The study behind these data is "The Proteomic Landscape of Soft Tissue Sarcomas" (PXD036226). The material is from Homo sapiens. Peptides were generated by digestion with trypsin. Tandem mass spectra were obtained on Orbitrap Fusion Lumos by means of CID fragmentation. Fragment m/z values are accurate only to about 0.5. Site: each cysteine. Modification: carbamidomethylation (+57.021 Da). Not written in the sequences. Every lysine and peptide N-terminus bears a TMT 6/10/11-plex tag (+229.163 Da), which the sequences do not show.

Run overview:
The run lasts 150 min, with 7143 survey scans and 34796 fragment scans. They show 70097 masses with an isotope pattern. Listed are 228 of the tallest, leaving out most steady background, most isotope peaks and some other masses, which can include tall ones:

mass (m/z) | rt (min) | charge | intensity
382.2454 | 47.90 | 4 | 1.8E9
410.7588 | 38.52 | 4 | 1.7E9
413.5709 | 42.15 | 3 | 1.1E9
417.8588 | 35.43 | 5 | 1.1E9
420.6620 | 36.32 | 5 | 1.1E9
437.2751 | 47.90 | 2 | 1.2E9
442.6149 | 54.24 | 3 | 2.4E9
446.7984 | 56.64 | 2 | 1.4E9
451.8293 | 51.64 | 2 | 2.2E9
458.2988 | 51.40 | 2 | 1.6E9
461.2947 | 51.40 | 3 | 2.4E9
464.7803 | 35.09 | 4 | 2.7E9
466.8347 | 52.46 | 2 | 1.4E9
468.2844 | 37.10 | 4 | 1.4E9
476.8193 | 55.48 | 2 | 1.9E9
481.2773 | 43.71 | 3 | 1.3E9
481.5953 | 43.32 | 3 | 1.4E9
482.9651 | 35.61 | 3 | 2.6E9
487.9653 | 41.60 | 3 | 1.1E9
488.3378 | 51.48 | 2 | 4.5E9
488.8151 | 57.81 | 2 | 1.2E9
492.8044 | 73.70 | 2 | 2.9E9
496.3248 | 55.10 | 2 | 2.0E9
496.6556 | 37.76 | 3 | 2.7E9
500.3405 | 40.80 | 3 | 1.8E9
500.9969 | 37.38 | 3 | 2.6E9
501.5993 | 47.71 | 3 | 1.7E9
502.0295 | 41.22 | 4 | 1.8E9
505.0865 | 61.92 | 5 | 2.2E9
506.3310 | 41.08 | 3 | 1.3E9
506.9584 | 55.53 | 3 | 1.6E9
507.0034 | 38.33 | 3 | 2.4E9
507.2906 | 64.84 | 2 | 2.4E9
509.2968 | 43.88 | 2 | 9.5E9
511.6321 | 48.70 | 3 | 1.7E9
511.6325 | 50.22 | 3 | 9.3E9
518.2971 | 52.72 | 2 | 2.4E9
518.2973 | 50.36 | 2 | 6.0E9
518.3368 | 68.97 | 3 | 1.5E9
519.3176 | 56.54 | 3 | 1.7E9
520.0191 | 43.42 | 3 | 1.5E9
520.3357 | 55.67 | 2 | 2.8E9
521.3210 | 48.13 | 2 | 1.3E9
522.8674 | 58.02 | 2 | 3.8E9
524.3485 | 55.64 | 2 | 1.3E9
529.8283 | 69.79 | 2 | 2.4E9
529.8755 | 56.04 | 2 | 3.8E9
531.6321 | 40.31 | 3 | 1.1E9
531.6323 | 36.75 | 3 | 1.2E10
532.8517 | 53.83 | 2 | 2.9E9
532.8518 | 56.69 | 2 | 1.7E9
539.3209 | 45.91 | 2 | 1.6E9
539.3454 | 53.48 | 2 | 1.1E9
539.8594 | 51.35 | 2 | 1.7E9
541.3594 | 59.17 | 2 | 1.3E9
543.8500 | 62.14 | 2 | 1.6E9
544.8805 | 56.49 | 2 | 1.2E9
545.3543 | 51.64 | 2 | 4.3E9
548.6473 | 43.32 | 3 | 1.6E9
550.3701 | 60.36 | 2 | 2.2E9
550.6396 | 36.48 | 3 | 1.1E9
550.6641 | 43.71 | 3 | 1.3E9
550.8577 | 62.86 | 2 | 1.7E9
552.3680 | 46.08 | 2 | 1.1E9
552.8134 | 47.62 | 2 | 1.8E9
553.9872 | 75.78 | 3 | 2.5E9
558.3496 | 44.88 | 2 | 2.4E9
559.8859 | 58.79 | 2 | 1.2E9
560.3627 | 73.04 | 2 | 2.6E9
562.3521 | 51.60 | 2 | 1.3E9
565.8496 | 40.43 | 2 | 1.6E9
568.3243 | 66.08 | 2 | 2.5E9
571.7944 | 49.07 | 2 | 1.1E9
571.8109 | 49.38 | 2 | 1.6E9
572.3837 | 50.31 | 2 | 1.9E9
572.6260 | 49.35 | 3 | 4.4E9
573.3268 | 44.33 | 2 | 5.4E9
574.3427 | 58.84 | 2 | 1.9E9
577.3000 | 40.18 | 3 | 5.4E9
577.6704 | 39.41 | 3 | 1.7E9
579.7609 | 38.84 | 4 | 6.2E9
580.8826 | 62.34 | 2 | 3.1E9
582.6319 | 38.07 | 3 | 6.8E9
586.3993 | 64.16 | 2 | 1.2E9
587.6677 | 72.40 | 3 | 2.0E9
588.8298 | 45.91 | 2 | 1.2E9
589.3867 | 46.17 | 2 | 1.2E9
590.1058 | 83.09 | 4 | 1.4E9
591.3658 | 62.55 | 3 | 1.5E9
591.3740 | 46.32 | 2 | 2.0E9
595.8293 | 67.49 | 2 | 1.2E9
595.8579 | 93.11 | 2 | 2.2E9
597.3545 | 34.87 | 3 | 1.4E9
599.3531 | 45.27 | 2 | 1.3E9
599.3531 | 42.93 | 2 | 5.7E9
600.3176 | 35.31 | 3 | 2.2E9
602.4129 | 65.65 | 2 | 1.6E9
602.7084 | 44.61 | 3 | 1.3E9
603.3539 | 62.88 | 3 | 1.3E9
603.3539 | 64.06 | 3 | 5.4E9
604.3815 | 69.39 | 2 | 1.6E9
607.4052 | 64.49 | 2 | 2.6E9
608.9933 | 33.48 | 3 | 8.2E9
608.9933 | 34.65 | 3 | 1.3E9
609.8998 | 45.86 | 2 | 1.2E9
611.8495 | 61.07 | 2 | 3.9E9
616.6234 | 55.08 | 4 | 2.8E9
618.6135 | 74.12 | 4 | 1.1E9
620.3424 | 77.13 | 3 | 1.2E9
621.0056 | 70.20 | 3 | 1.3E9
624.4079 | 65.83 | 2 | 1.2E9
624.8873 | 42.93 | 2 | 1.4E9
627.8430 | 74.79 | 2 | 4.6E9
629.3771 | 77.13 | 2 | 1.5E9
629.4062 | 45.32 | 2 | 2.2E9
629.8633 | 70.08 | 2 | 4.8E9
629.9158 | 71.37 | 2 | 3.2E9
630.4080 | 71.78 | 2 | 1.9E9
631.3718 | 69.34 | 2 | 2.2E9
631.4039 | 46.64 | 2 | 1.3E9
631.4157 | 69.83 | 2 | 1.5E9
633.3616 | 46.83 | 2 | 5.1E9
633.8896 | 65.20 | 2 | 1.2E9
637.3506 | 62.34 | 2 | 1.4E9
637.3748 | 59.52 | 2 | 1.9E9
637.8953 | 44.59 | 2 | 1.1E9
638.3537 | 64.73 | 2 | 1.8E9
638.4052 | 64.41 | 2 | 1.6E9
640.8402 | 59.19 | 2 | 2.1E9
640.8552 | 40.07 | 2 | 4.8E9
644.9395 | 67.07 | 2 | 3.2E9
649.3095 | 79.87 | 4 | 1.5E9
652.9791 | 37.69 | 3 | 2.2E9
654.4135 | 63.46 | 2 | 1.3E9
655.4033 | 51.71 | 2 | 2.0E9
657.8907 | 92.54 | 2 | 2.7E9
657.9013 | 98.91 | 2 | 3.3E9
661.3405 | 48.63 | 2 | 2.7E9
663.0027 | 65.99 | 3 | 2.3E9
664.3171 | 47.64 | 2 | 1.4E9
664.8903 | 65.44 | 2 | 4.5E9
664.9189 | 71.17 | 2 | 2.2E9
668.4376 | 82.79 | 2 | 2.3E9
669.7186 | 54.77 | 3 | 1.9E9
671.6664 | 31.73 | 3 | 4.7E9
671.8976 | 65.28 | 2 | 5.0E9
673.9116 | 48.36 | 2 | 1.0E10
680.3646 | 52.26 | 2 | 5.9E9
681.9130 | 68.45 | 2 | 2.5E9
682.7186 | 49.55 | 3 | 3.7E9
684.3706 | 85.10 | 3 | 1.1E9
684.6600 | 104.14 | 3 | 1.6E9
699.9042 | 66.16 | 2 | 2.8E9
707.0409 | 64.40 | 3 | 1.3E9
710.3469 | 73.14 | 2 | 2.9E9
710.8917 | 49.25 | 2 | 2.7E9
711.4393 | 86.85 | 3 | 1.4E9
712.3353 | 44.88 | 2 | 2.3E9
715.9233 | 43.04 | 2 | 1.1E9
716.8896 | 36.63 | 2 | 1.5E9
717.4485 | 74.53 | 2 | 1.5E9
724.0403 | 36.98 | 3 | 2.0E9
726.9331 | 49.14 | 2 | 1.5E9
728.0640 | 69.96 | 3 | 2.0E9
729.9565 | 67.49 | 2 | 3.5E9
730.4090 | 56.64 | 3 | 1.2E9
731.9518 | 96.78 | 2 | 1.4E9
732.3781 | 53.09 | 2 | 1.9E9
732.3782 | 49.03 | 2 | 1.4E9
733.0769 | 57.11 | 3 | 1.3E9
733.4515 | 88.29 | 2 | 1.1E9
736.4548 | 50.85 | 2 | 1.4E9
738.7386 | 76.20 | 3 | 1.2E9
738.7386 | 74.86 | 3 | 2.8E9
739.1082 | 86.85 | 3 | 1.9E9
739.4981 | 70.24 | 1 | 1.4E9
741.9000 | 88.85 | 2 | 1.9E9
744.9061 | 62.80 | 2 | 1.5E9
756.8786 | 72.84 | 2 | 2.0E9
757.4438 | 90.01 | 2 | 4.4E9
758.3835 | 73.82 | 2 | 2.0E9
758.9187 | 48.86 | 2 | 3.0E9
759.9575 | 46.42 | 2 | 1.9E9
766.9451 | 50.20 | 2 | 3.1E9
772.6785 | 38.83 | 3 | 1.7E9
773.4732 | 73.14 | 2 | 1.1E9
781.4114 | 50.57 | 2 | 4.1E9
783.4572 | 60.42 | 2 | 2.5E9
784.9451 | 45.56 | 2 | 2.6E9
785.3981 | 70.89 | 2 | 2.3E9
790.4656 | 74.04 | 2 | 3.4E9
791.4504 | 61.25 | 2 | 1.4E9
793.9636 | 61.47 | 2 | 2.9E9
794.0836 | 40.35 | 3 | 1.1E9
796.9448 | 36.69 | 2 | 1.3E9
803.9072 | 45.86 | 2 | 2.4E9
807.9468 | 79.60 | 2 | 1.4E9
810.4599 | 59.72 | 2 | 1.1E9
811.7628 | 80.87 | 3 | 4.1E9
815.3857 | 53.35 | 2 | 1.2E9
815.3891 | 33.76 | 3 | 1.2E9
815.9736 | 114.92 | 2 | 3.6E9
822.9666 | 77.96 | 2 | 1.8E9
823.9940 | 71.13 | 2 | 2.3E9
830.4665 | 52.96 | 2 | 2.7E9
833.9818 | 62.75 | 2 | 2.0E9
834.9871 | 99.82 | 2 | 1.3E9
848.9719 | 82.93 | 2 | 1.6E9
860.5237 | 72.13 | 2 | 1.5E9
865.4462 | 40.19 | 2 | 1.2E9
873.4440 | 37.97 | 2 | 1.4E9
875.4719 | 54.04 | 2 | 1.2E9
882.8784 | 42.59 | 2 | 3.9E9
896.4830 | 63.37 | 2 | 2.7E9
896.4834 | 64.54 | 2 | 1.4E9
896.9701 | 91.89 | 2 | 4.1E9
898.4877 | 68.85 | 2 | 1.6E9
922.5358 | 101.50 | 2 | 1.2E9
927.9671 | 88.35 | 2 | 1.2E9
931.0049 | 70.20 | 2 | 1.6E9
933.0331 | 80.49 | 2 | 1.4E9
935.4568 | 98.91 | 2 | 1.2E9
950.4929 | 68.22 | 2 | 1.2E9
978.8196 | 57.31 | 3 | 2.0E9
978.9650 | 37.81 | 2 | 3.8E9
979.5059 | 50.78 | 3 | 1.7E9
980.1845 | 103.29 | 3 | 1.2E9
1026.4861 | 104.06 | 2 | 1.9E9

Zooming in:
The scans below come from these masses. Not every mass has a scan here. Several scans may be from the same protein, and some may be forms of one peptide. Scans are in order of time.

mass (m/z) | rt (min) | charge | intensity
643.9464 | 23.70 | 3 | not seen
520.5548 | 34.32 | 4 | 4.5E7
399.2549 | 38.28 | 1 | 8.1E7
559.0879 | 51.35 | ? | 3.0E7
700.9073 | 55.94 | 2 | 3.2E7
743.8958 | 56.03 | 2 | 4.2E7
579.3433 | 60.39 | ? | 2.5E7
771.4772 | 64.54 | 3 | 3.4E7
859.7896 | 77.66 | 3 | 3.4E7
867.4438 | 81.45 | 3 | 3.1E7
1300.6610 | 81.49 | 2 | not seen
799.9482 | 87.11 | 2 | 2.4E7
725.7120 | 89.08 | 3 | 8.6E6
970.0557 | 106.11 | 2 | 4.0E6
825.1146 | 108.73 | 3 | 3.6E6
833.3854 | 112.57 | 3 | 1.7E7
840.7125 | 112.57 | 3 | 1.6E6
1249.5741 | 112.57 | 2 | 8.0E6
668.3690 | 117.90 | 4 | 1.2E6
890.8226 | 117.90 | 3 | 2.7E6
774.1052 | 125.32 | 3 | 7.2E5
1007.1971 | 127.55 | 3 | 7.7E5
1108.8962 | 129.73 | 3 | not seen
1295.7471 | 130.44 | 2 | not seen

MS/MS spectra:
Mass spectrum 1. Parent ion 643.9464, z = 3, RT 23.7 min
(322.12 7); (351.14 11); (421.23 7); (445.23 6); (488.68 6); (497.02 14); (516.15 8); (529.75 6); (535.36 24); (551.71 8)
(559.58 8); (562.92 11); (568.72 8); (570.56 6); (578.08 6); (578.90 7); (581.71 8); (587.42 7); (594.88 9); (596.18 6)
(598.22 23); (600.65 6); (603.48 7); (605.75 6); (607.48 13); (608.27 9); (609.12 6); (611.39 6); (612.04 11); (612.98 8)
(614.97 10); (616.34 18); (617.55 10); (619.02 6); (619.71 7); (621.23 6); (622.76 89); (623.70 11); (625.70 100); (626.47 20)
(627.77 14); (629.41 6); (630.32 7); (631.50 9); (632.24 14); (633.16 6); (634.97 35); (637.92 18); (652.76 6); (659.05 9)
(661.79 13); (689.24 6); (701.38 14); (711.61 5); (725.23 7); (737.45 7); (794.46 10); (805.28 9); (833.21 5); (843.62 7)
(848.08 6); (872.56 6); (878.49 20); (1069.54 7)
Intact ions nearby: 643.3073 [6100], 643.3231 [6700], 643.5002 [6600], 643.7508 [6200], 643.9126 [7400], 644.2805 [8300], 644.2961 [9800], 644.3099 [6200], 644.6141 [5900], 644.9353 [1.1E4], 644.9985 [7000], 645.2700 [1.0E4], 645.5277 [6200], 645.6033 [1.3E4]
Shortlist:
#1 SQAGGACDCGDSNVM[+15.9949]R (prob. 99%)
Source protein: E3 ubiquitin-protein ligase UBR3 (UBR3, Q6ZT12)
Matched peaks:
m/z 322.12: y2
m/z 421.23: y3
m/z 445.23: b2
m/z 535.36: y4 or y9(2+)
m/z 622.76: y5
m/z 623.70: y5 isotope
m/z 630.32: b5
m/z 701.38: b6
m/z 737.45: y6
m/z 794.46: y7
m/z 805.28: b14(2+)
m/z 878.49: b15(2+)
m/z 1069.54: y9

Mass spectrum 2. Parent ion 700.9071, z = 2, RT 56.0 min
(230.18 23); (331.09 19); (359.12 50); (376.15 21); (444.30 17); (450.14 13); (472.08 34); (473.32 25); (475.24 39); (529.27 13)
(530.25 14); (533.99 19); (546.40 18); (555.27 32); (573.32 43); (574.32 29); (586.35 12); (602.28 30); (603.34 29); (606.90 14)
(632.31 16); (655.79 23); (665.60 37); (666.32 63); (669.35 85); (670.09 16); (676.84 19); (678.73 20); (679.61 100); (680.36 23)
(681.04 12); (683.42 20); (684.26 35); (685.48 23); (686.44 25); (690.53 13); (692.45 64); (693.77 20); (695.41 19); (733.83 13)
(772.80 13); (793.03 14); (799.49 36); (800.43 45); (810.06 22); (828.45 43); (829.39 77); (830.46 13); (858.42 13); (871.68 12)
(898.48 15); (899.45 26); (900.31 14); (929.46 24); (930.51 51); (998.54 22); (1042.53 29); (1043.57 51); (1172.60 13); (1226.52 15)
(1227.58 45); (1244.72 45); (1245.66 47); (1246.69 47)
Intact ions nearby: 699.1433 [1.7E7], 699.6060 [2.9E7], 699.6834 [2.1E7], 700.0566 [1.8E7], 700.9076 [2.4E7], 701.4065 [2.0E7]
Shortlist:
#1 ELTPQ[+0.9840]VVSAAR (prob. 98%)
Source protein: Vinculin (VCL, P18206)
Matched peaks:
m/z 331.09: a1
m/z 359.12: b1
m/z 444.30: a2
m/z 555.27: b3-18
m/z 573.32: b3
m/z 602.28: y6
m/z 799.49: b5
m/z 828.45: y8
m/z 898.48: b6
m/z 929.46: y9
m/z 1042.53: y10
m/z 1226.52: b10

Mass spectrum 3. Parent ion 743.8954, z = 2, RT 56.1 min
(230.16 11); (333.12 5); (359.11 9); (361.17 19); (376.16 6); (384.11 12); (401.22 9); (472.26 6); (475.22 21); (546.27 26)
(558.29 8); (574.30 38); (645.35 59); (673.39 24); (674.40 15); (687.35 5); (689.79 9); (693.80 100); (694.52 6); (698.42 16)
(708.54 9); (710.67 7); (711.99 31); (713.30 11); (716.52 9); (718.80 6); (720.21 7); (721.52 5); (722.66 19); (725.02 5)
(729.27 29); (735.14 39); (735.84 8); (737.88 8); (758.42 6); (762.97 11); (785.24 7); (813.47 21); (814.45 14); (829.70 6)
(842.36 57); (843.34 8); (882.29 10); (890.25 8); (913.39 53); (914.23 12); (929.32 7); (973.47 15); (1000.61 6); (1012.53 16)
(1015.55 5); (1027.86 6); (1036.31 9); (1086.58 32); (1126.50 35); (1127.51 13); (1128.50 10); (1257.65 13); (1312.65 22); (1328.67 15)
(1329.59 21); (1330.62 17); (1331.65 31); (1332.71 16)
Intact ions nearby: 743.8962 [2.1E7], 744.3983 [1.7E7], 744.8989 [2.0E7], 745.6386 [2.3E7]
Shortlist:
#1 MNVAPACLPER (prob. 99%)
Source protein: Coagulation factor X (F10, P00742)
Matched peaks:
m/z 333.12: a1
m/z 361.17: b1
m/z 384.11: y3-17
m/z 401.22: y3
m/z 475.22: b2
m/z 546.27: a3
m/z 574.30: b3
m/z 645.35: b4
m/z 735.14: precursor-18(2+)
m/z 813.47: b6
m/z 814.45: b6 isotope
m/z 842.36: y7
m/z 843.34: y7 isotope
m/z 913.39: y8
m/z 914.23: y8 isotope
m/z 973.47: b7
m/z 1012.53: y9
m/z 1086.58: b8
m/z 1126.50: y10
m/z 1127.51: y10 isotope
m/z 1312.65: b10

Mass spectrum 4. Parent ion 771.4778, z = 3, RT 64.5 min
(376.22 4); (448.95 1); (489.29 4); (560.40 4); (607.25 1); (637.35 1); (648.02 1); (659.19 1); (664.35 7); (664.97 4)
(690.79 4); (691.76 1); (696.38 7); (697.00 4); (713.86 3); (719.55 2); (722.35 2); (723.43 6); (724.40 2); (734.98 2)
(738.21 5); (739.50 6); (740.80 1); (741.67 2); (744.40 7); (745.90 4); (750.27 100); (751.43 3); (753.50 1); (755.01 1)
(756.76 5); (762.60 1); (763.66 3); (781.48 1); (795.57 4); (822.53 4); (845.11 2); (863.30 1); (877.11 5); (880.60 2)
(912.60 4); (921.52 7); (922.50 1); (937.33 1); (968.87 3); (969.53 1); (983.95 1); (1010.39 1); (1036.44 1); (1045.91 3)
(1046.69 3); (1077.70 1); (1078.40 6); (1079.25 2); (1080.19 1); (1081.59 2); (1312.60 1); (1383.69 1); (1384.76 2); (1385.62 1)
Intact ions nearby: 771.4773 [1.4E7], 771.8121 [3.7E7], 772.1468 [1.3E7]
Shortlist:
#1 R[+14.0157]KTVTAM[+15.9949]DVVYALK (prob. 45%)
#2 RKTVTAM[+15.9949]D[+14.0157]VVYALK (prob. 35%)
Too few site-determining ions to place the modification firmly.
Source protein: Histone H4 (H4C1, P62805)
Matched peaks under the best match:
m/z 376.22: y1
m/z 489.29: y2
m/z 560.40: y3
m/z 696.38: b8(2+)
m/z 723.43: y4
m/z 724.40: y4 isotope
m/z 739.50: b2-18
m/z 745.90: b9(2+)
m/z 795.57: b10(2+)
m/z 822.53: y5
m/z 877.11: b11(2+)
m/z 912.60: b12(2+)
m/z 921.52: y6
m/z 922.50: y6 isotope

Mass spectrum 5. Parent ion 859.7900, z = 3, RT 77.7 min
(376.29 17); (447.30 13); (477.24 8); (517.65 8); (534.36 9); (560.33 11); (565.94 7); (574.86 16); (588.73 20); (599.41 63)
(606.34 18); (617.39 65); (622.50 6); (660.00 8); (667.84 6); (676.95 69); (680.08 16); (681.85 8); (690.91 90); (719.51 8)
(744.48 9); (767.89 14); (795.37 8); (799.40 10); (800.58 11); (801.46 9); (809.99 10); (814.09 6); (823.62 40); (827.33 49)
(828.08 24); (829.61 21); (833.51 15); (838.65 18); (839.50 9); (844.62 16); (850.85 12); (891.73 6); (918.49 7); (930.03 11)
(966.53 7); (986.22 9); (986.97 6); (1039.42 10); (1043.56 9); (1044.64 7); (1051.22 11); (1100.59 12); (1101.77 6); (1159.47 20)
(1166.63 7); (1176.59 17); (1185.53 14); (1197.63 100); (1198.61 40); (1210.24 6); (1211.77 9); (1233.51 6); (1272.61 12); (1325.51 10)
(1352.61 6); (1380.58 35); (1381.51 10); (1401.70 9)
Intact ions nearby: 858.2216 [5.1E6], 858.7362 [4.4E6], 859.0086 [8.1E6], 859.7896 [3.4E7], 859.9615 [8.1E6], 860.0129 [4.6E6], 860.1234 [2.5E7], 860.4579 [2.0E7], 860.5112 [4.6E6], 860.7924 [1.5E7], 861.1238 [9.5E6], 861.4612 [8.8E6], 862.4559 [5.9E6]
Shortlist:
#1 QFGPYCGHGFPGPLNIETK (prob. 99%)
Source protein: Complement C1s subcomponent (C1S, P09871)
Matched peaks:
m/z 376.29: y1
m/z 477.24: y2
m/z 534.36: a3
m/z 588.73: b8(2+)
m/z 599.41: y9(2+)
m/z 606.34: y3
m/z 617.39: b9(2+)
m/z 681.85: b10-18(2+)
m/z 690.91: b10(2+)
m/z 719.51: y4
m/z 767.89: b12(2+)
m/z 833.51: y5
m/z 930.03: b15(2+)
m/z 1039.42: b7
m/z 1043.56: y7
m/z 1044.64: y7 isotope
m/z 1051.22: b17(2+)
m/z 1100.59: y8
m/z 1159.47: b8-17
m/z 1176.59: b8
m/z 1197.63: y9
m/z 1198.61: y9 isotope
m/z 1233.51: b9
m/z 1380.58: b10
m/z 1381.51: b10 isotope
m/z 1401.70: y11

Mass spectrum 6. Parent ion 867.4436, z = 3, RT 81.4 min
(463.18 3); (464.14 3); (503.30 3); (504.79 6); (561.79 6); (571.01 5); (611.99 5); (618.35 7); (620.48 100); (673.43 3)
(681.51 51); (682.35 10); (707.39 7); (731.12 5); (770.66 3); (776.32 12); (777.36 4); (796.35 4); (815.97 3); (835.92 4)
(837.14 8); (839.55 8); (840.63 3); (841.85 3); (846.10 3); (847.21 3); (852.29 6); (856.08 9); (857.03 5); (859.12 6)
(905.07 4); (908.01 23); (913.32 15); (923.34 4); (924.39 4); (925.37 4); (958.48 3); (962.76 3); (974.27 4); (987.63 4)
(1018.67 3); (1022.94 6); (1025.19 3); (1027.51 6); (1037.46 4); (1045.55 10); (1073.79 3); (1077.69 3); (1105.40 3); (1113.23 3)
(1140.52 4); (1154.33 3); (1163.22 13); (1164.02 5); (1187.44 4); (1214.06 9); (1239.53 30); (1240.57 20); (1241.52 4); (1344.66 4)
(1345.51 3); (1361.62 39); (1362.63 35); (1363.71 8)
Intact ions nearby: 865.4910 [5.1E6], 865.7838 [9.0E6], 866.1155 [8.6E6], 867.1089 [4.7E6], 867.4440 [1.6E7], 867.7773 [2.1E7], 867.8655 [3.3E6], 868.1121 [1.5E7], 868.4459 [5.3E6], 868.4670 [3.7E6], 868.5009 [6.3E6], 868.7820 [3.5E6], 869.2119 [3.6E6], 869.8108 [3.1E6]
Shortlist:
#1 YAFGQETNVPLNNFSADQVTR (prob. 99%)
Source protein: NADH dehydrogenase [ubiquinone] 1 alpha subcomplex subunit 2 (NDUFA2, O43678)
Matched peaks:
m/z 503.30: y4
m/z 618.35: y5
m/z 620.48: b9(2+)
m/z 681.51: y12(2+)
m/z 776.32: y7
m/z 777.36: y7 isotope
m/z 796.35: b5
m/z 839.55: b13(2+)
m/z 913.32: b14(2+)
m/z 923.34: y8
m/z 925.37: b6
m/z 1037.46: y9
m/z 1140.52: b8
m/z 1163.22: b19(2+)
m/z 1214.06: b20(2+)
m/z 1239.53: b9
m/z 1240.57: b9 isotope
m/z 1361.62: y12
m/z 1362.63: y12 isotope

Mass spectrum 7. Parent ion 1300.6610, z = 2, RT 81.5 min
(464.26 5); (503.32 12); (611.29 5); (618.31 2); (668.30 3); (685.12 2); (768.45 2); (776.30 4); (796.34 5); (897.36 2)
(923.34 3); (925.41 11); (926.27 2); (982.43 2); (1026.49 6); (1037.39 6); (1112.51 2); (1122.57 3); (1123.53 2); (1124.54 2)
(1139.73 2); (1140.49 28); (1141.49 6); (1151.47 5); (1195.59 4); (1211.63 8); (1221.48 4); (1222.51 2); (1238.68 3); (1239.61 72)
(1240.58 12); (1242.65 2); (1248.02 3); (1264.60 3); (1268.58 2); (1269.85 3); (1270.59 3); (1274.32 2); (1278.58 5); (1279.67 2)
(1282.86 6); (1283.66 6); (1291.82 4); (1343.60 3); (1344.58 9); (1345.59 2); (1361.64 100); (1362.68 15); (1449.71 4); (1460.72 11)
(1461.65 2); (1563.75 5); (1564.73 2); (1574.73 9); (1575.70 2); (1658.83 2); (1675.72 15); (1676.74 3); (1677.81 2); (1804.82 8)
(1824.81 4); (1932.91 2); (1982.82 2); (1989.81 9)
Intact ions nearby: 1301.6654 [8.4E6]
Same neutral mass as scan 6, at another charge and at about the same time. The peaks in common include scan 6's b8, b9, y4, y5, y7, y8, y9 and y12.
Shortlist:
#1 YAFGQETNVPLNNFSADQVTR (prob. 99%)
Source protein: NADH dehydrogenase [ubiquinone] 1 alpha subcomplex subunit 2 (NDUFA2, O43678)
Matched peaks:
m/z 464.26: b2
m/z 503.32: y4
m/z 611.29: b3
m/z 618.31: y5
m/z 668.30: b4
m/z 776.30: y7
m/z 796.34: b5
m/z 923.34: y8
m/z 925.41: b6
m/z 926.27: b6 isotope
m/z 1026.49: b7
m/z 1037.39: y9
m/z 1112.51: a8
m/z 1122.57: b8-18
m/z 1140.49: b8
m/z 1141.49: b8 isotope
m/z 1151.47: y10
m/z 1211.63: a9
m/z 1221.48: b9-18
m/z 1239.61: b9
m/z 1240.58: b9 isotope
m/z 1264.60: y11
m/z 1291.82: precursor-18(2+)
m/z 1343.60: y12-18
m/z 1344.58: y12-17
m/z 1345.59: y12-17 isotope
m/z 1361.64: y12
m/z 1362.68: y12 isotope
m/z 1449.71: b11
m/z 1460.72: y13
m/z 1461.65: y13 isotope
m/z 1563.75: b12
m/z 1564.73: b12 isotope
m/z 1574.73: y14
m/z 1575.70: y14 isotope
m/z 1658.83: y15-17
m/z 1675.72: y15
m/z 1676.74: y15 isotope
m/z 1677.81: b13
m/z 1804.82: y16
m/z 1824.81: b14
m/z 1932.91: y17
m/z 1989.81: y18

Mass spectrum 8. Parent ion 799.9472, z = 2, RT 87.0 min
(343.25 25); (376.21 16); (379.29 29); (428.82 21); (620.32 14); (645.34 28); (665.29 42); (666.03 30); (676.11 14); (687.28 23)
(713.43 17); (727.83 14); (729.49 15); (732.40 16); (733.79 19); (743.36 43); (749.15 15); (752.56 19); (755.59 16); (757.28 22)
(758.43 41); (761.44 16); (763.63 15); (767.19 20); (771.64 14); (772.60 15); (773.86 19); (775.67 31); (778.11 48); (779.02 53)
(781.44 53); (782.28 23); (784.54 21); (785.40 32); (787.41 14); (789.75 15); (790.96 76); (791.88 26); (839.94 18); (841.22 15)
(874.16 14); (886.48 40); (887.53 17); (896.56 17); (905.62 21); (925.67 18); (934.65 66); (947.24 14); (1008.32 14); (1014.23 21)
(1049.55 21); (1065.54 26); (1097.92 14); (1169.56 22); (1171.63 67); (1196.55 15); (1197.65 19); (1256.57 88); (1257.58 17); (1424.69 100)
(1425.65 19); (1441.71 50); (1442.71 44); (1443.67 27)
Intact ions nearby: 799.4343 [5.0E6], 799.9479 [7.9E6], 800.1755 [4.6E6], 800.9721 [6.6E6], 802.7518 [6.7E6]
Shortlist:
#1 ISTNIQYFLDR (prob. 99%)
Source protein: [Pyruvate dehydrogenase (acetyl-transferring)] kinase isozyme 3, mitochondrial (PDK3, Q15120)
Matched peaks:
m/z 343.25: b1
m/z 645.34: b4
m/z 713.43: y5
m/z 758.43: b5
m/z 790.96: precursor-18(2+)
m/z 886.48: b6
m/z 887.53: b6 isotope
m/z 1049.55: b7
m/z 1169.56: y9
m/z 1196.55: b8
m/z 1256.57: y10
m/z 1257.58: y10 isotope
m/z 1424.69: b10
m/z 1425.65: b10 isotope

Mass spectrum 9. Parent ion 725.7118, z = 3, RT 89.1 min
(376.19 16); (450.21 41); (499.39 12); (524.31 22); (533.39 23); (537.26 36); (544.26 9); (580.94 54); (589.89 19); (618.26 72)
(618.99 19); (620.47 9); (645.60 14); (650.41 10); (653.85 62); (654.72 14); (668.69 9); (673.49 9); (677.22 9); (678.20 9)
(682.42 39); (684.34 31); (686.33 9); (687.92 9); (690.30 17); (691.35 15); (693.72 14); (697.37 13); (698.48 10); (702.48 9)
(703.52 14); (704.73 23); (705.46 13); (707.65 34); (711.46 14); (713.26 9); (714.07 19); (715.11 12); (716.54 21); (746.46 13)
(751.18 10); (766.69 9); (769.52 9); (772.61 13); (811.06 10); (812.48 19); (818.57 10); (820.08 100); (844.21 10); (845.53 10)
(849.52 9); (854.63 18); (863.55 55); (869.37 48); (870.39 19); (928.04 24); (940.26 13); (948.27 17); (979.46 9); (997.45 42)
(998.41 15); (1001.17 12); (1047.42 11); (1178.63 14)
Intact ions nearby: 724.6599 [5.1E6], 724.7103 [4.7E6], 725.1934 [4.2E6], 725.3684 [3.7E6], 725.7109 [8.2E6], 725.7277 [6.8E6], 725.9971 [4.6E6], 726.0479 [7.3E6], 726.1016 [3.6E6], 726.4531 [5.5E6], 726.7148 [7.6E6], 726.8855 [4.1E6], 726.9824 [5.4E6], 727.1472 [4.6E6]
Shortlist:
#1 NSLFTGDTLGAGQFSFQR (prob. 99%)
Source protein: Sec1 family domain-containing protein 1 (SCFD1, Q8WVM8)
Matched peaks:
m/z 450.21: y3
m/z 499.39: y9(2+)
m/z 537.26: y4
m/z 544.26: b3
m/z 580.94: b9-18(2+)
m/z 589.89: b9(2+)
m/z 618.26: b10(2+)
m/z 653.85: b11(2+)
m/z 682.42: b12(2+)
m/z 684.34: y5
m/z 746.46: b13(2+)
m/z 811.06: b14-18(2+)
m/z 812.48: y6
m/z 820.08: b14(2+)
m/z 849.52: b6
m/z 863.55: b15(2+)
m/z 869.37: y7
m/z 870.39: y7 isotope
m/z 997.45: y9
m/z 998.41: y9 isotope
m/z 1001.17: b17(2+)
m/z 1178.63: b9

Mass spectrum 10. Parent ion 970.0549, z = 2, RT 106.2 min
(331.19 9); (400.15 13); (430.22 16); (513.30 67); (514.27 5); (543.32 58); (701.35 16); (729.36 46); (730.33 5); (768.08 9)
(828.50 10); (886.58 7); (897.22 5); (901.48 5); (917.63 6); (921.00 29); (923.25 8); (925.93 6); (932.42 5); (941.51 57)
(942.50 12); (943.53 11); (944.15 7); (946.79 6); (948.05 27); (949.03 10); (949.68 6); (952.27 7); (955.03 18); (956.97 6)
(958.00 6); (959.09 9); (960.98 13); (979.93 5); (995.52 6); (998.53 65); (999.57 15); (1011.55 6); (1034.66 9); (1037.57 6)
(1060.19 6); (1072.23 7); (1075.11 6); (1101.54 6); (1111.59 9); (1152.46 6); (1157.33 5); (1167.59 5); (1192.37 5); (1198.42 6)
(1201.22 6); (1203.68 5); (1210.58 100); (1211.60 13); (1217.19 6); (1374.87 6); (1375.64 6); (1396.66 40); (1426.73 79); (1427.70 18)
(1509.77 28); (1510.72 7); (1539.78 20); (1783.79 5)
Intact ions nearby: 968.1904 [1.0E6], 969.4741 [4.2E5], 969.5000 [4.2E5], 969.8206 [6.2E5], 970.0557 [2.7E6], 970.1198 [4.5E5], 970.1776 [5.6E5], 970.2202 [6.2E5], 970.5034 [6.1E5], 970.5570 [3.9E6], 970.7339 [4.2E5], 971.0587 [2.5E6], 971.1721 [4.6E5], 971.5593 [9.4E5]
Shortlist:
#1 TVLWPN[+0.9840]GLSLDIPAGR (prob. 55%)
Source protein: Prolow-density lipoprotein receptor-related protein 1 (LRP1, Q07954), if the peptide is right
Matched peaks:
m/z 331.19: b1
m/z 400.15: y4
m/z 430.22: b2
m/z 513.30: y5
m/z 514.27: y5 isotope
m/z 543.32: b3
m/z 701.35: a4
m/z 729.36: b4
m/z 730.33: b4 isotope
m/z 828.50: y8
m/z 941.51: y9 or b6
m/z 960.98: precursor-18(2+)
m/z 998.53: y10 or b7
m/z 1111.59: b8
m/z 1210.58: y12
m/z 1211.60: y12 isotope
m/z 1396.66: y13
m/z 1426.73: b11
m/z 1427.70: b11 isotope
m/z 1509.77: y14
m/z 1510.72: y14 isotope
m/z 1539.78: b12

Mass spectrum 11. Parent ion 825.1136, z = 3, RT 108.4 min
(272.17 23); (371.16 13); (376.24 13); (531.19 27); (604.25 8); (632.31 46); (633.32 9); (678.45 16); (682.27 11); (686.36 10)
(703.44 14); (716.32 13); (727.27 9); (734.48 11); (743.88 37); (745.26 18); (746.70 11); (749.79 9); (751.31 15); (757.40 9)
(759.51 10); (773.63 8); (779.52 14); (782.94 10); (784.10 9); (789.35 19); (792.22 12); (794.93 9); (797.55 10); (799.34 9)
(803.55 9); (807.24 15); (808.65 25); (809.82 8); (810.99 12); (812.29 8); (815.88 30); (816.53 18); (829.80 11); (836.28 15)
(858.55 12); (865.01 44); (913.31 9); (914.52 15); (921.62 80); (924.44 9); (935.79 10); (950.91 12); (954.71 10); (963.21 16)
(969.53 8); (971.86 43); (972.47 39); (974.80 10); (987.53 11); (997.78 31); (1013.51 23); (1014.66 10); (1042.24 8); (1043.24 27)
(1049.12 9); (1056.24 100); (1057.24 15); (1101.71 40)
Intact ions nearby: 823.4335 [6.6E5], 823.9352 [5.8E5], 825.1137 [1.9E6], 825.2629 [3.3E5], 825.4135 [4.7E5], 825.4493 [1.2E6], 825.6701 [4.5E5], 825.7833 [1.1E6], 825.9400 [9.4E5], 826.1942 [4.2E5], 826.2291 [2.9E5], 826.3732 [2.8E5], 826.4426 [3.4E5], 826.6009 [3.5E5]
Shortlist:
#1 IEEDVVVTDSGIELLTCVPR (prob. 99%)
Source protein: Xaa-Pro dipeptidase (PEPD, P12955)
Matched peaks:
m/z 272.17: y2
m/z 371.16: y3
m/z 531.19: y4
m/z 632.31: y5
m/z 633.32: y5 isotope
m/z 678.45: b11-18(2+)
m/z 716.32: b4
m/z 743.88: b12(2+)
m/z 745.26: y6
m/z 808.65: b13(2+)
m/z 858.55: y7
m/z 865.01: b14(2+)
m/z 914.52: b6
m/z 921.62: b15(2+)
m/z 969.53: y8-18
m/z 971.86: b16(2+)
m/z 987.53: y8
m/z 1013.51: b7
m/z 1014.66: b7 isotope
m/z 1101.71: b18(2+)

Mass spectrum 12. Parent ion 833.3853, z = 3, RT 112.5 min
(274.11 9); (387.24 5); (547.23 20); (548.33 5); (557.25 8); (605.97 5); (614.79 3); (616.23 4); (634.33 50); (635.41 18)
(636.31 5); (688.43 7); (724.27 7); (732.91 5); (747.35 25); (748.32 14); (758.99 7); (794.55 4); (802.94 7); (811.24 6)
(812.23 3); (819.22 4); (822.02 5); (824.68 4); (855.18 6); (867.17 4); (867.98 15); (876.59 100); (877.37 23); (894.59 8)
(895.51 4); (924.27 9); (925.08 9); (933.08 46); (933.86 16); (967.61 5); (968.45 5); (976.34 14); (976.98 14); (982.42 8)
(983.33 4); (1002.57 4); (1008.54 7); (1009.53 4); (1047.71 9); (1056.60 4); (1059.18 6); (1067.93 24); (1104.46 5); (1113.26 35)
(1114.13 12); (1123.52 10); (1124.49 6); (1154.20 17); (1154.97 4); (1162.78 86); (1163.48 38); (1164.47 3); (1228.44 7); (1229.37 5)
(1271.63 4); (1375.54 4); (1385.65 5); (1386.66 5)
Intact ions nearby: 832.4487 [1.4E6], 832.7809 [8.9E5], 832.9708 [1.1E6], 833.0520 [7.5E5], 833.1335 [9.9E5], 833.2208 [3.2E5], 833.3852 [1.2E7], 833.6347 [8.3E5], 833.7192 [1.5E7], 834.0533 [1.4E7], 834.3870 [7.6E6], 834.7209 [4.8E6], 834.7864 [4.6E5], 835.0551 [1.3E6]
Shortlist:
#1 YSDESGNMDFDNFISCLVR (prob. 99%)
Source protein: Calpain small subunit 1 (CAPNS1, P04632)
Matched peaks:
m/z 274.11: y2
m/z 387.24: y3
m/z 547.23: y4
m/z 548.33: y4 isotope
m/z 557.25: b8(2+)
m/z 614.79: b9(2+)
m/z 616.23: y5-18
m/z 634.33: y5
m/z 635.41: y5 isotope
m/z 688.43: b10(2+)
m/z 724.27: b4
m/z 747.35: y6
m/z 748.32: y6 isotope
m/z 758.99: y12(2+)
m/z 802.94: b12(2+)
m/z 811.24: b5
m/z 812.23: b5 isotope
m/z 876.59: b13(2+)
m/z 933.08: b14(2+)
m/z 976.34: b15(2+)
m/z 982.42: b7
m/z 983.33: b7 isotope
m/z 1008.54: y8
m/z 1009.53: y8 isotope
m/z 1056.60: b16(2+)
m/z 1113.26: b17(2+) or b8
m/z 1123.52: y9
m/z 1124.49: y9 isotope
m/z 1162.78: b18(2+)
m/z 1228.44: b9
m/z 1229.37: b9 isotope
m/z 1375.54: b10
m/z 1385.65: y11
m/z 1386.66: y11 isotope

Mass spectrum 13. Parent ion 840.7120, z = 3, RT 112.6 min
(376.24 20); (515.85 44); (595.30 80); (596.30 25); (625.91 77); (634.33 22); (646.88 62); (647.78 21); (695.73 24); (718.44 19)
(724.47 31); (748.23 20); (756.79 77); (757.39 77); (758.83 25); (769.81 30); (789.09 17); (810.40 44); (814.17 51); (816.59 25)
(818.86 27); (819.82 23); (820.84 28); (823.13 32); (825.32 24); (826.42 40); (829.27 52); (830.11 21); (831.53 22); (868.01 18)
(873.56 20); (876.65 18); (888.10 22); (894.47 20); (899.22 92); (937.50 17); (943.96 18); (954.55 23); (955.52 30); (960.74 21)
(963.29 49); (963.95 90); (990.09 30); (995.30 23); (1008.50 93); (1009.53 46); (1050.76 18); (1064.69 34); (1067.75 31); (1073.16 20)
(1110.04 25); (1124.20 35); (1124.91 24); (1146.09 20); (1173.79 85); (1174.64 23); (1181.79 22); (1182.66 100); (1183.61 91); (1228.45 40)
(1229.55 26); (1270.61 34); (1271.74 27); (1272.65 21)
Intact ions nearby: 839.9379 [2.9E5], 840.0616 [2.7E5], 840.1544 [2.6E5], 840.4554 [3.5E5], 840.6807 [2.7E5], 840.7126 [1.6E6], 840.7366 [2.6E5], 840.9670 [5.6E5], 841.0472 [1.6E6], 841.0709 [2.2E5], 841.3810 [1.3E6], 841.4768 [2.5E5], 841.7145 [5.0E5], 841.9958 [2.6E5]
Relative to scan 12, the neutral mass is about 21.98 Da heavier. The peaks in common include that scan's b4, b9, y5 and y8. Moved by the same mass, divided by the ion's charge: scan 12's b12(2+) to 814.17, b14(2+) to 943.96, b16(2+) to 1067.75, b18(2+) to 1173.79, y12(2+) to 769.81.
Shortlist:
#1 YSDESGNMDFDNFISCLVR + a sodium ion in place of a proton (+21.982 Da) (site open) (prob. 90%)
Source protein: Calpain small subunit 1 (CAPNS1, P04632)
Matched peaks:
m/z 595.30: b3
m/z 596.30: b3 isotope
m/z 634.33: y5
m/z 646.88: y10(2+)
m/z 724.47: b4
m/z 756.79: b11(2+)
m/z 769.81: y12(2+)
m/z 814.17: b12(2+)
m/z 894.47: y7
m/z 899.22: y15(2+)
m/z 943.96: b14(2+)
m/z 963.29: y16(2+)
m/z 1008.50: y8
m/z 1009.53: y8 isotope
m/z 1064.69: y18(2+)
m/z 1067.75: b16(2+)
m/z 1124.20: b17(2+)
m/z 1173.79: b18(2+)
m/z 1228.45: b9
m/z 1229.55: b9 isotope

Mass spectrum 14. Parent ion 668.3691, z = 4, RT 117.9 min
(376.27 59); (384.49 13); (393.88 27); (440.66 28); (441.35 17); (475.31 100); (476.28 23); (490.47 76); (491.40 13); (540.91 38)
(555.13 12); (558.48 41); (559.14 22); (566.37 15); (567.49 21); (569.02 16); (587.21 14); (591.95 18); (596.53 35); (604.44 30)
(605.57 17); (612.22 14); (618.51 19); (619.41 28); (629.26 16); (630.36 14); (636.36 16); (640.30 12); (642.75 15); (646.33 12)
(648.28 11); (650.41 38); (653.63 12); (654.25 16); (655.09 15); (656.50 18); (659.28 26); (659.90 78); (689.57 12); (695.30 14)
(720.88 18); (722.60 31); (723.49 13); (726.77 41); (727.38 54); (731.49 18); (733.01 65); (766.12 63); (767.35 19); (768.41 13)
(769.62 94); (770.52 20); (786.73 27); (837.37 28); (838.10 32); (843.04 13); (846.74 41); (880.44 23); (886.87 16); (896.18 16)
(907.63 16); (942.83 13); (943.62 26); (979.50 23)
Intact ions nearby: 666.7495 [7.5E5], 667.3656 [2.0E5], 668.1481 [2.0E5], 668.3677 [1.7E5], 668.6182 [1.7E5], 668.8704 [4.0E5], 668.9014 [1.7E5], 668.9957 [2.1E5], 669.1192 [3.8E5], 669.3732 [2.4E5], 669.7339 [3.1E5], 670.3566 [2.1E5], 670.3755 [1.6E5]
Shortlist:
#1 FVCMLVTEDNVFEAPTIVK (prob. 99%)
Source protein: CD166 antigen (ALCAM, Q13740)
Matched peaks:
m/z 376.27: y1
m/z 475.31: y2
m/z 636.36: b3
m/z 689.57: y4
m/z 731.49: y11(2+)
m/z 769.62: b11(2+)
m/z 843.04: b12(2+)
m/z 846.74: y13(2+)
m/z 880.44: b5
m/z 896.18: y14(2+)
m/z 907.63: b13(2+)
m/z 979.50: b6

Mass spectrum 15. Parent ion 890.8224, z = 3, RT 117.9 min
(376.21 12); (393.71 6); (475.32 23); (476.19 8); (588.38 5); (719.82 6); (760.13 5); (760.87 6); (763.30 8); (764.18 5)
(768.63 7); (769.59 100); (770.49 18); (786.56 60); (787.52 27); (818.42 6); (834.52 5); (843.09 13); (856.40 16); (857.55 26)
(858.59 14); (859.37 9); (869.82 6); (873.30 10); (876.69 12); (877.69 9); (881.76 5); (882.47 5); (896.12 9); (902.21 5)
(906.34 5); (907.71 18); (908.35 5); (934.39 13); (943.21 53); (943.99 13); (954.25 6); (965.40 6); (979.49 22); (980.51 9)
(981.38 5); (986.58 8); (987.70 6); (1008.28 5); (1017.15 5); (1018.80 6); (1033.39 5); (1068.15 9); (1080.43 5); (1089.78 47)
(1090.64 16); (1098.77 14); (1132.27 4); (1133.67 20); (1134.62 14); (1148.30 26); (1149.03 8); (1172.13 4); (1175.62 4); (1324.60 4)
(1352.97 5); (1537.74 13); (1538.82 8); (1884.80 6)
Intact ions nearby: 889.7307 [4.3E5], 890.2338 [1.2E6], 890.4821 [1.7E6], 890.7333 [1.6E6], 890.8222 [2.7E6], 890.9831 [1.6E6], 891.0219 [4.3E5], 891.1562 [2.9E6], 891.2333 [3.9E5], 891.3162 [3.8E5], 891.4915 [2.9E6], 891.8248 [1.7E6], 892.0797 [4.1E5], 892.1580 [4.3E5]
Same neutral mass as scan 14, in a different charge state and at about the same time. Recurring here: that scan's b6, b11(2+), b12(2+), b13(2+), y1, y2 and y14(2+).
Shortlist:
#1 FVCMLVTEDNVFEAPTIVK (prob. 99%)
Source protein: CD166 antigen (ALCAM, Q13740)
Matched peaks:
m/z 376.21: y1
m/z 393.71: y5(2+)
m/z 475.32: y2
m/z 588.38: y3
m/z 719.82: b10(2+)
m/z 768.63: y5-18
m/z 769.59: b11(2+)
m/z 786.56: y5
m/z 787.52: y5 isotope
m/z 843.09: b12(2+)
m/z 857.55: y6
m/z 858.59: y6 isotope
m/z 896.12: y14(2+)
m/z 907.71: b13(2+)
m/z 934.39: b14-18(2+) or b14-17(2+)
m/z 943.21: b14(2+)
m/z 979.49: b6
m/z 980.51: b6 isotope
m/z 986.58: y7
m/z 1080.43: b7
m/z 1089.78: b17-18(2+)
m/z 1098.77: b17(2+)
m/z 1133.67: y8
m/z 1134.62: y8 isotope
m/z 1148.30: b18(2+)
m/z 1324.60: b9
m/z 1537.74: b11
m/z 1538.82: b11 isotope
m/z 1884.80: b14

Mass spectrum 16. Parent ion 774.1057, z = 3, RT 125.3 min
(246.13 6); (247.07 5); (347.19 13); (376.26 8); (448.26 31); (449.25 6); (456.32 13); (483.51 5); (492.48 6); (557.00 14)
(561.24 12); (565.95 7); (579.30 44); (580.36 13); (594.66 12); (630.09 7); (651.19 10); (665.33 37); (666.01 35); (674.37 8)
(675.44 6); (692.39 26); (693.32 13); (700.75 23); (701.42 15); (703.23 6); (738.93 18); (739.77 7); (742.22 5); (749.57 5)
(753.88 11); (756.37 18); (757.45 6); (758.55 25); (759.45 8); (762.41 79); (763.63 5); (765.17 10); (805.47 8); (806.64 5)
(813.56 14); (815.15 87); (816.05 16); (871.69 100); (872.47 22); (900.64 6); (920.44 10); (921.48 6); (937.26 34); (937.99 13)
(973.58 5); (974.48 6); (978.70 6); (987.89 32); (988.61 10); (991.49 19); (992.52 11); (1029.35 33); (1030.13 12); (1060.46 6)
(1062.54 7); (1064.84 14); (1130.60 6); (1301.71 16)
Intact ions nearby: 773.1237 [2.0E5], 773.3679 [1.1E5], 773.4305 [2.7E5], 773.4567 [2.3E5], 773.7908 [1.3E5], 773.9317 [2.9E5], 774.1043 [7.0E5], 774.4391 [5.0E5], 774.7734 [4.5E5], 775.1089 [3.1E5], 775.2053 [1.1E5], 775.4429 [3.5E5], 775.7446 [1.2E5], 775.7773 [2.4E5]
Shortlist:
#1 ILPFLSTEQAADILMTTAR (prob. 99%)
Source protein: Protein PAT1 homolog 1 (PATL1, Q86TB9)
Matched peaks:
m/z 246.13: y2
m/z 347.19: y3
m/z 448.26: y4
m/z 449.25: y4 isotope
m/z 456.32: b2
m/z 561.24: y5-18
m/z 579.30: y5
m/z 580.36: y5 isotope
m/z 630.09: b9(2+)
m/z 665.33: b10(2+)
m/z 674.37: y6-18
m/z 692.39: y6
m/z 693.32: y6 isotope
m/z 700.75: b11(2+)
m/z 749.57: b12-18(2+)
m/z 758.55: b12(2+)
m/z 805.47: y7
m/z 806.64: y7 isotope
m/z 813.56: b5
m/z 815.15: b13(2+)
m/z 871.69: b14(2+)
m/z 900.64: b6
m/z 920.44: y8
m/z 921.48: y8 isotope
m/z 937.26: b15(2+)
m/z 974.48: y9-17
m/z 978.70: b16-18(2+)
m/z 987.89: b16(2+)
m/z 991.49: y9
m/z 992.52: y9 isotope
m/z 1029.35: b17-18(2+)
m/z 1062.54: y10
m/z 1064.84: b18-18(2+)
m/z 1130.60: b8
m/z 1301.71: y12-18

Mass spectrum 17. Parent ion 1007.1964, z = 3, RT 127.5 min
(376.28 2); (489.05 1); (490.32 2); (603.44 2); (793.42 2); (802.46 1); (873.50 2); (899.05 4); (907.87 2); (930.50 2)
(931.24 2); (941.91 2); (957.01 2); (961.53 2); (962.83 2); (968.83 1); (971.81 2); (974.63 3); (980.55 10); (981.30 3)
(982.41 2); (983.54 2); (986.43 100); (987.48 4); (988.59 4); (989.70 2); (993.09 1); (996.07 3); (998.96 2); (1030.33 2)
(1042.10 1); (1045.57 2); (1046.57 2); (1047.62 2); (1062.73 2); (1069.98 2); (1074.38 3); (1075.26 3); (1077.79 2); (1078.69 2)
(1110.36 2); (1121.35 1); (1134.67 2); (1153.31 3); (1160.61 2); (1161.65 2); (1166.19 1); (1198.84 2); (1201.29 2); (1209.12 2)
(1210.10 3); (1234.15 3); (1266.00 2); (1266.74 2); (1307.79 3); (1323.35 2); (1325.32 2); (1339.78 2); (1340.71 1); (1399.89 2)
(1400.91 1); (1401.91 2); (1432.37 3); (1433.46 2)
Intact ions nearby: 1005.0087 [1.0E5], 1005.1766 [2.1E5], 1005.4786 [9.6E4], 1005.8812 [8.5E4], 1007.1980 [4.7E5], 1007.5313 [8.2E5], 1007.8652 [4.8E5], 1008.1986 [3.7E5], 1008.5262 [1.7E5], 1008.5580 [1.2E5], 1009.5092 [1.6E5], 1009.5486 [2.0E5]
Shortlist:
#1 LFAQLAGDDM[+15.9949]EVSATELMNILNK with a sodium ion in place of a proton (+21.982 Da); the site is not settled (prob. 40%)
Source protein: Calpain small subunit 1 (CAPNS1, P04632), if the peptide is right
Matched peaks:
m/z 1030.33: b17(2+)
m/z 1307.79: b10

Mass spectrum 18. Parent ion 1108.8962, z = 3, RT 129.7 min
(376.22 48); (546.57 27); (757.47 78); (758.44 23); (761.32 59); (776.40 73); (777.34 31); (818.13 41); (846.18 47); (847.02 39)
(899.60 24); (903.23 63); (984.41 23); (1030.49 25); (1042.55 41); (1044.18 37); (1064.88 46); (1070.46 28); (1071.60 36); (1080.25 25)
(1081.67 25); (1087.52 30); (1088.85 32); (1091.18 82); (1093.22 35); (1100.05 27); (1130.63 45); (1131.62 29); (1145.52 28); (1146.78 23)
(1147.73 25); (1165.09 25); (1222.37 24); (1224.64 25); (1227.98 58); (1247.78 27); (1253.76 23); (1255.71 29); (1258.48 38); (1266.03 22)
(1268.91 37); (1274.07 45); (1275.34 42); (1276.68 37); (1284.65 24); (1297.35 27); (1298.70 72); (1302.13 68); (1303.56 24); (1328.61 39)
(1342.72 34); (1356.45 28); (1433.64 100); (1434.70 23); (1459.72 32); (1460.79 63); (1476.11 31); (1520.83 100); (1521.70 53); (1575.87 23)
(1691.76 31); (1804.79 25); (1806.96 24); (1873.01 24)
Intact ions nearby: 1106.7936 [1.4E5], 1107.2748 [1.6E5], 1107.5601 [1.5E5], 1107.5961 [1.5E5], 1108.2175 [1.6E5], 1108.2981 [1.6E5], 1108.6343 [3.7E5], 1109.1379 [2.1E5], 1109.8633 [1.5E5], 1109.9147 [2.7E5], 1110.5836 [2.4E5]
Shortlist:
#1 DSPASTSSDNLGSLQN[+0.9840]SGTAQVFSLVAERR (prob. 30%)
Source protein: E3 ubiquitin-protein ligase UBR3 (UBR3, Q6ZT12), if the peptide is right
Matched peaks:
m/z 818.13: y15(2+)
m/z 903.23: b16(2+)
m/z 1247.78: b23(2+)
m/z 1268.91: y24(2+)
m/z 1275.34: y11
m/z 1433.64: y13
m/z 1434.70: y13 isotope
m/z 1520.83: y14
m/z 1521.70: y14 isotope
m/z 1575.87: b29(2+)
m/z 1804.79: b16

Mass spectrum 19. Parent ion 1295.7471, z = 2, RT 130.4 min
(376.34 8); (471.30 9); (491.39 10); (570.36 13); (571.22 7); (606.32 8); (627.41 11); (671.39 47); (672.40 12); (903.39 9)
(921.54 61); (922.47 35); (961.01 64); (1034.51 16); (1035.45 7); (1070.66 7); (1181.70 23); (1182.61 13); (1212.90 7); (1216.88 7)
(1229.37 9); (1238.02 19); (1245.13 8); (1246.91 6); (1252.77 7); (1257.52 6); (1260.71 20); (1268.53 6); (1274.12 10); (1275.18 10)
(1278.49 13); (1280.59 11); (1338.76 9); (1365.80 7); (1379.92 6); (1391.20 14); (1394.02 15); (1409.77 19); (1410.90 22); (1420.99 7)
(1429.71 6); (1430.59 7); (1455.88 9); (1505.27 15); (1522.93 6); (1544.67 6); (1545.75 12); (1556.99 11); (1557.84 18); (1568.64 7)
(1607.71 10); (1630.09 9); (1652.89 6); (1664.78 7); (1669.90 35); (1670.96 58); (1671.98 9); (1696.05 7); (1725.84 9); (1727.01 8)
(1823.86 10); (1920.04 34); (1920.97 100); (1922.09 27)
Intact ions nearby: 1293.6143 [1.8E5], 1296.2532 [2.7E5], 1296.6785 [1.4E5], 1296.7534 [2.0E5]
Shortlist:
#1 IQVTPPGFQLVFLPFADDK (prob. 99%)
Source protein: X-ray repair cross-complementing protein 6 (XRCC6, P12956)
Matched peaks:
m/z 376.34: y1
m/z 471.30: b2
m/z 491.39: y2
m/z 570.36: b3
m/z 606.32: y3
m/z 671.39: b4
m/z 672.40: b4 isotope
m/z 903.39: y6-18
m/z 921.54: y6
m/z 961.01: y15(2+)
m/z 1034.51: y7
m/z 1035.45: y7 isotope
m/z 1181.70: y8
m/z 1182.61: y8 isotope
m/z 1280.59: y9
m/z 1409.77: b11
m/z 1556.99: b12
m/z 1652.89: b13-17
m/z 1669.90: b13
m/z 1725.84: y13
m/z 1727.01: y13 isotope
m/z 1920.04: y15

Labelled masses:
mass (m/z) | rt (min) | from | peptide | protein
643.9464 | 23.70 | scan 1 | SQAGGACDCGDSNVM[+15.9949]R | UBR3
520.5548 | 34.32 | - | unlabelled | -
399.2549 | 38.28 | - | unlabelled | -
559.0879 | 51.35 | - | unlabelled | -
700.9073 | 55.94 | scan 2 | ELTPQ[+0.9840]VVSAAR | VCL
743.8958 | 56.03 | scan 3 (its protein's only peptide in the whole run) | MNVAPACLPER | F10 (rests on one peptide)
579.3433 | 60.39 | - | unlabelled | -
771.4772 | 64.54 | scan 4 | R[+14.0157]KTVTAM[+15.9949]DVVYALK (site uncertain) | H4C1
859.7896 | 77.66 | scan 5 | QFGPYCGHGFPGPLNIETK | C1S
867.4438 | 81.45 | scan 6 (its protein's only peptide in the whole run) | YAFGQETNVPLNNFSADQVTR | NDUFA2 (rests on one peptide)
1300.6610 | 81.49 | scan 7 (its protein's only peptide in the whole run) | YAFGQETNVPLNNFSADQVTR | NDUFA2 (rests on one peptide)
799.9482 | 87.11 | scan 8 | ISTNIQYFLDR | PDK3
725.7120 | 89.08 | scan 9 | NSLFTGDTLGAGQFSFQR | SCFD1
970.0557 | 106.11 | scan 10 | TVLWPN[+0.9840]GLSLDIPAGR (uncertain) | LRP1, if the peptide is right
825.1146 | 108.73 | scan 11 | IEEDVVVTDSGIELLTCVPR | PEPD
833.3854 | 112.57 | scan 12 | YSDESGNMDFDNFISCLVR | CAPNS1
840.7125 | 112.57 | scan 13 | YSDESGNMDFDNFISCLVR and a sodium ion in place of a proton (+21.982 Da), position not fixed by the fragments | CAPNS1
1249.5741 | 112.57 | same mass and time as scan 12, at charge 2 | YSDESGNMDFDNFISCLVR | CAPNS1
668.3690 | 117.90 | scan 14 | FVCMLVTEDNVFEAPTIVK | ALCAM
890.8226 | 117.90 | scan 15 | FVCMLVTEDNVFEAPTIVK | ALCAM
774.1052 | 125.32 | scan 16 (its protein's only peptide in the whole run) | ILPFLSTEQAADILMTTAR | PATL1 (rests on one peptide)
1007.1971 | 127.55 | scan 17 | LFAQLAGDDM[+15.9949]EVSATELMNILNK plus a sodium ion in place of a proton (+21.982 Da), site not determined (only a guess) | CAPNS1, if the peptide is right
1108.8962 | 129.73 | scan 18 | DSPASTSSDNLGSLQN[+0.9840]SGTAQVFSLVAERR (only a guess) | UBR3, if the peptide is right
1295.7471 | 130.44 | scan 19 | IQVTPPGFQLVFLPFADDK | XRCC6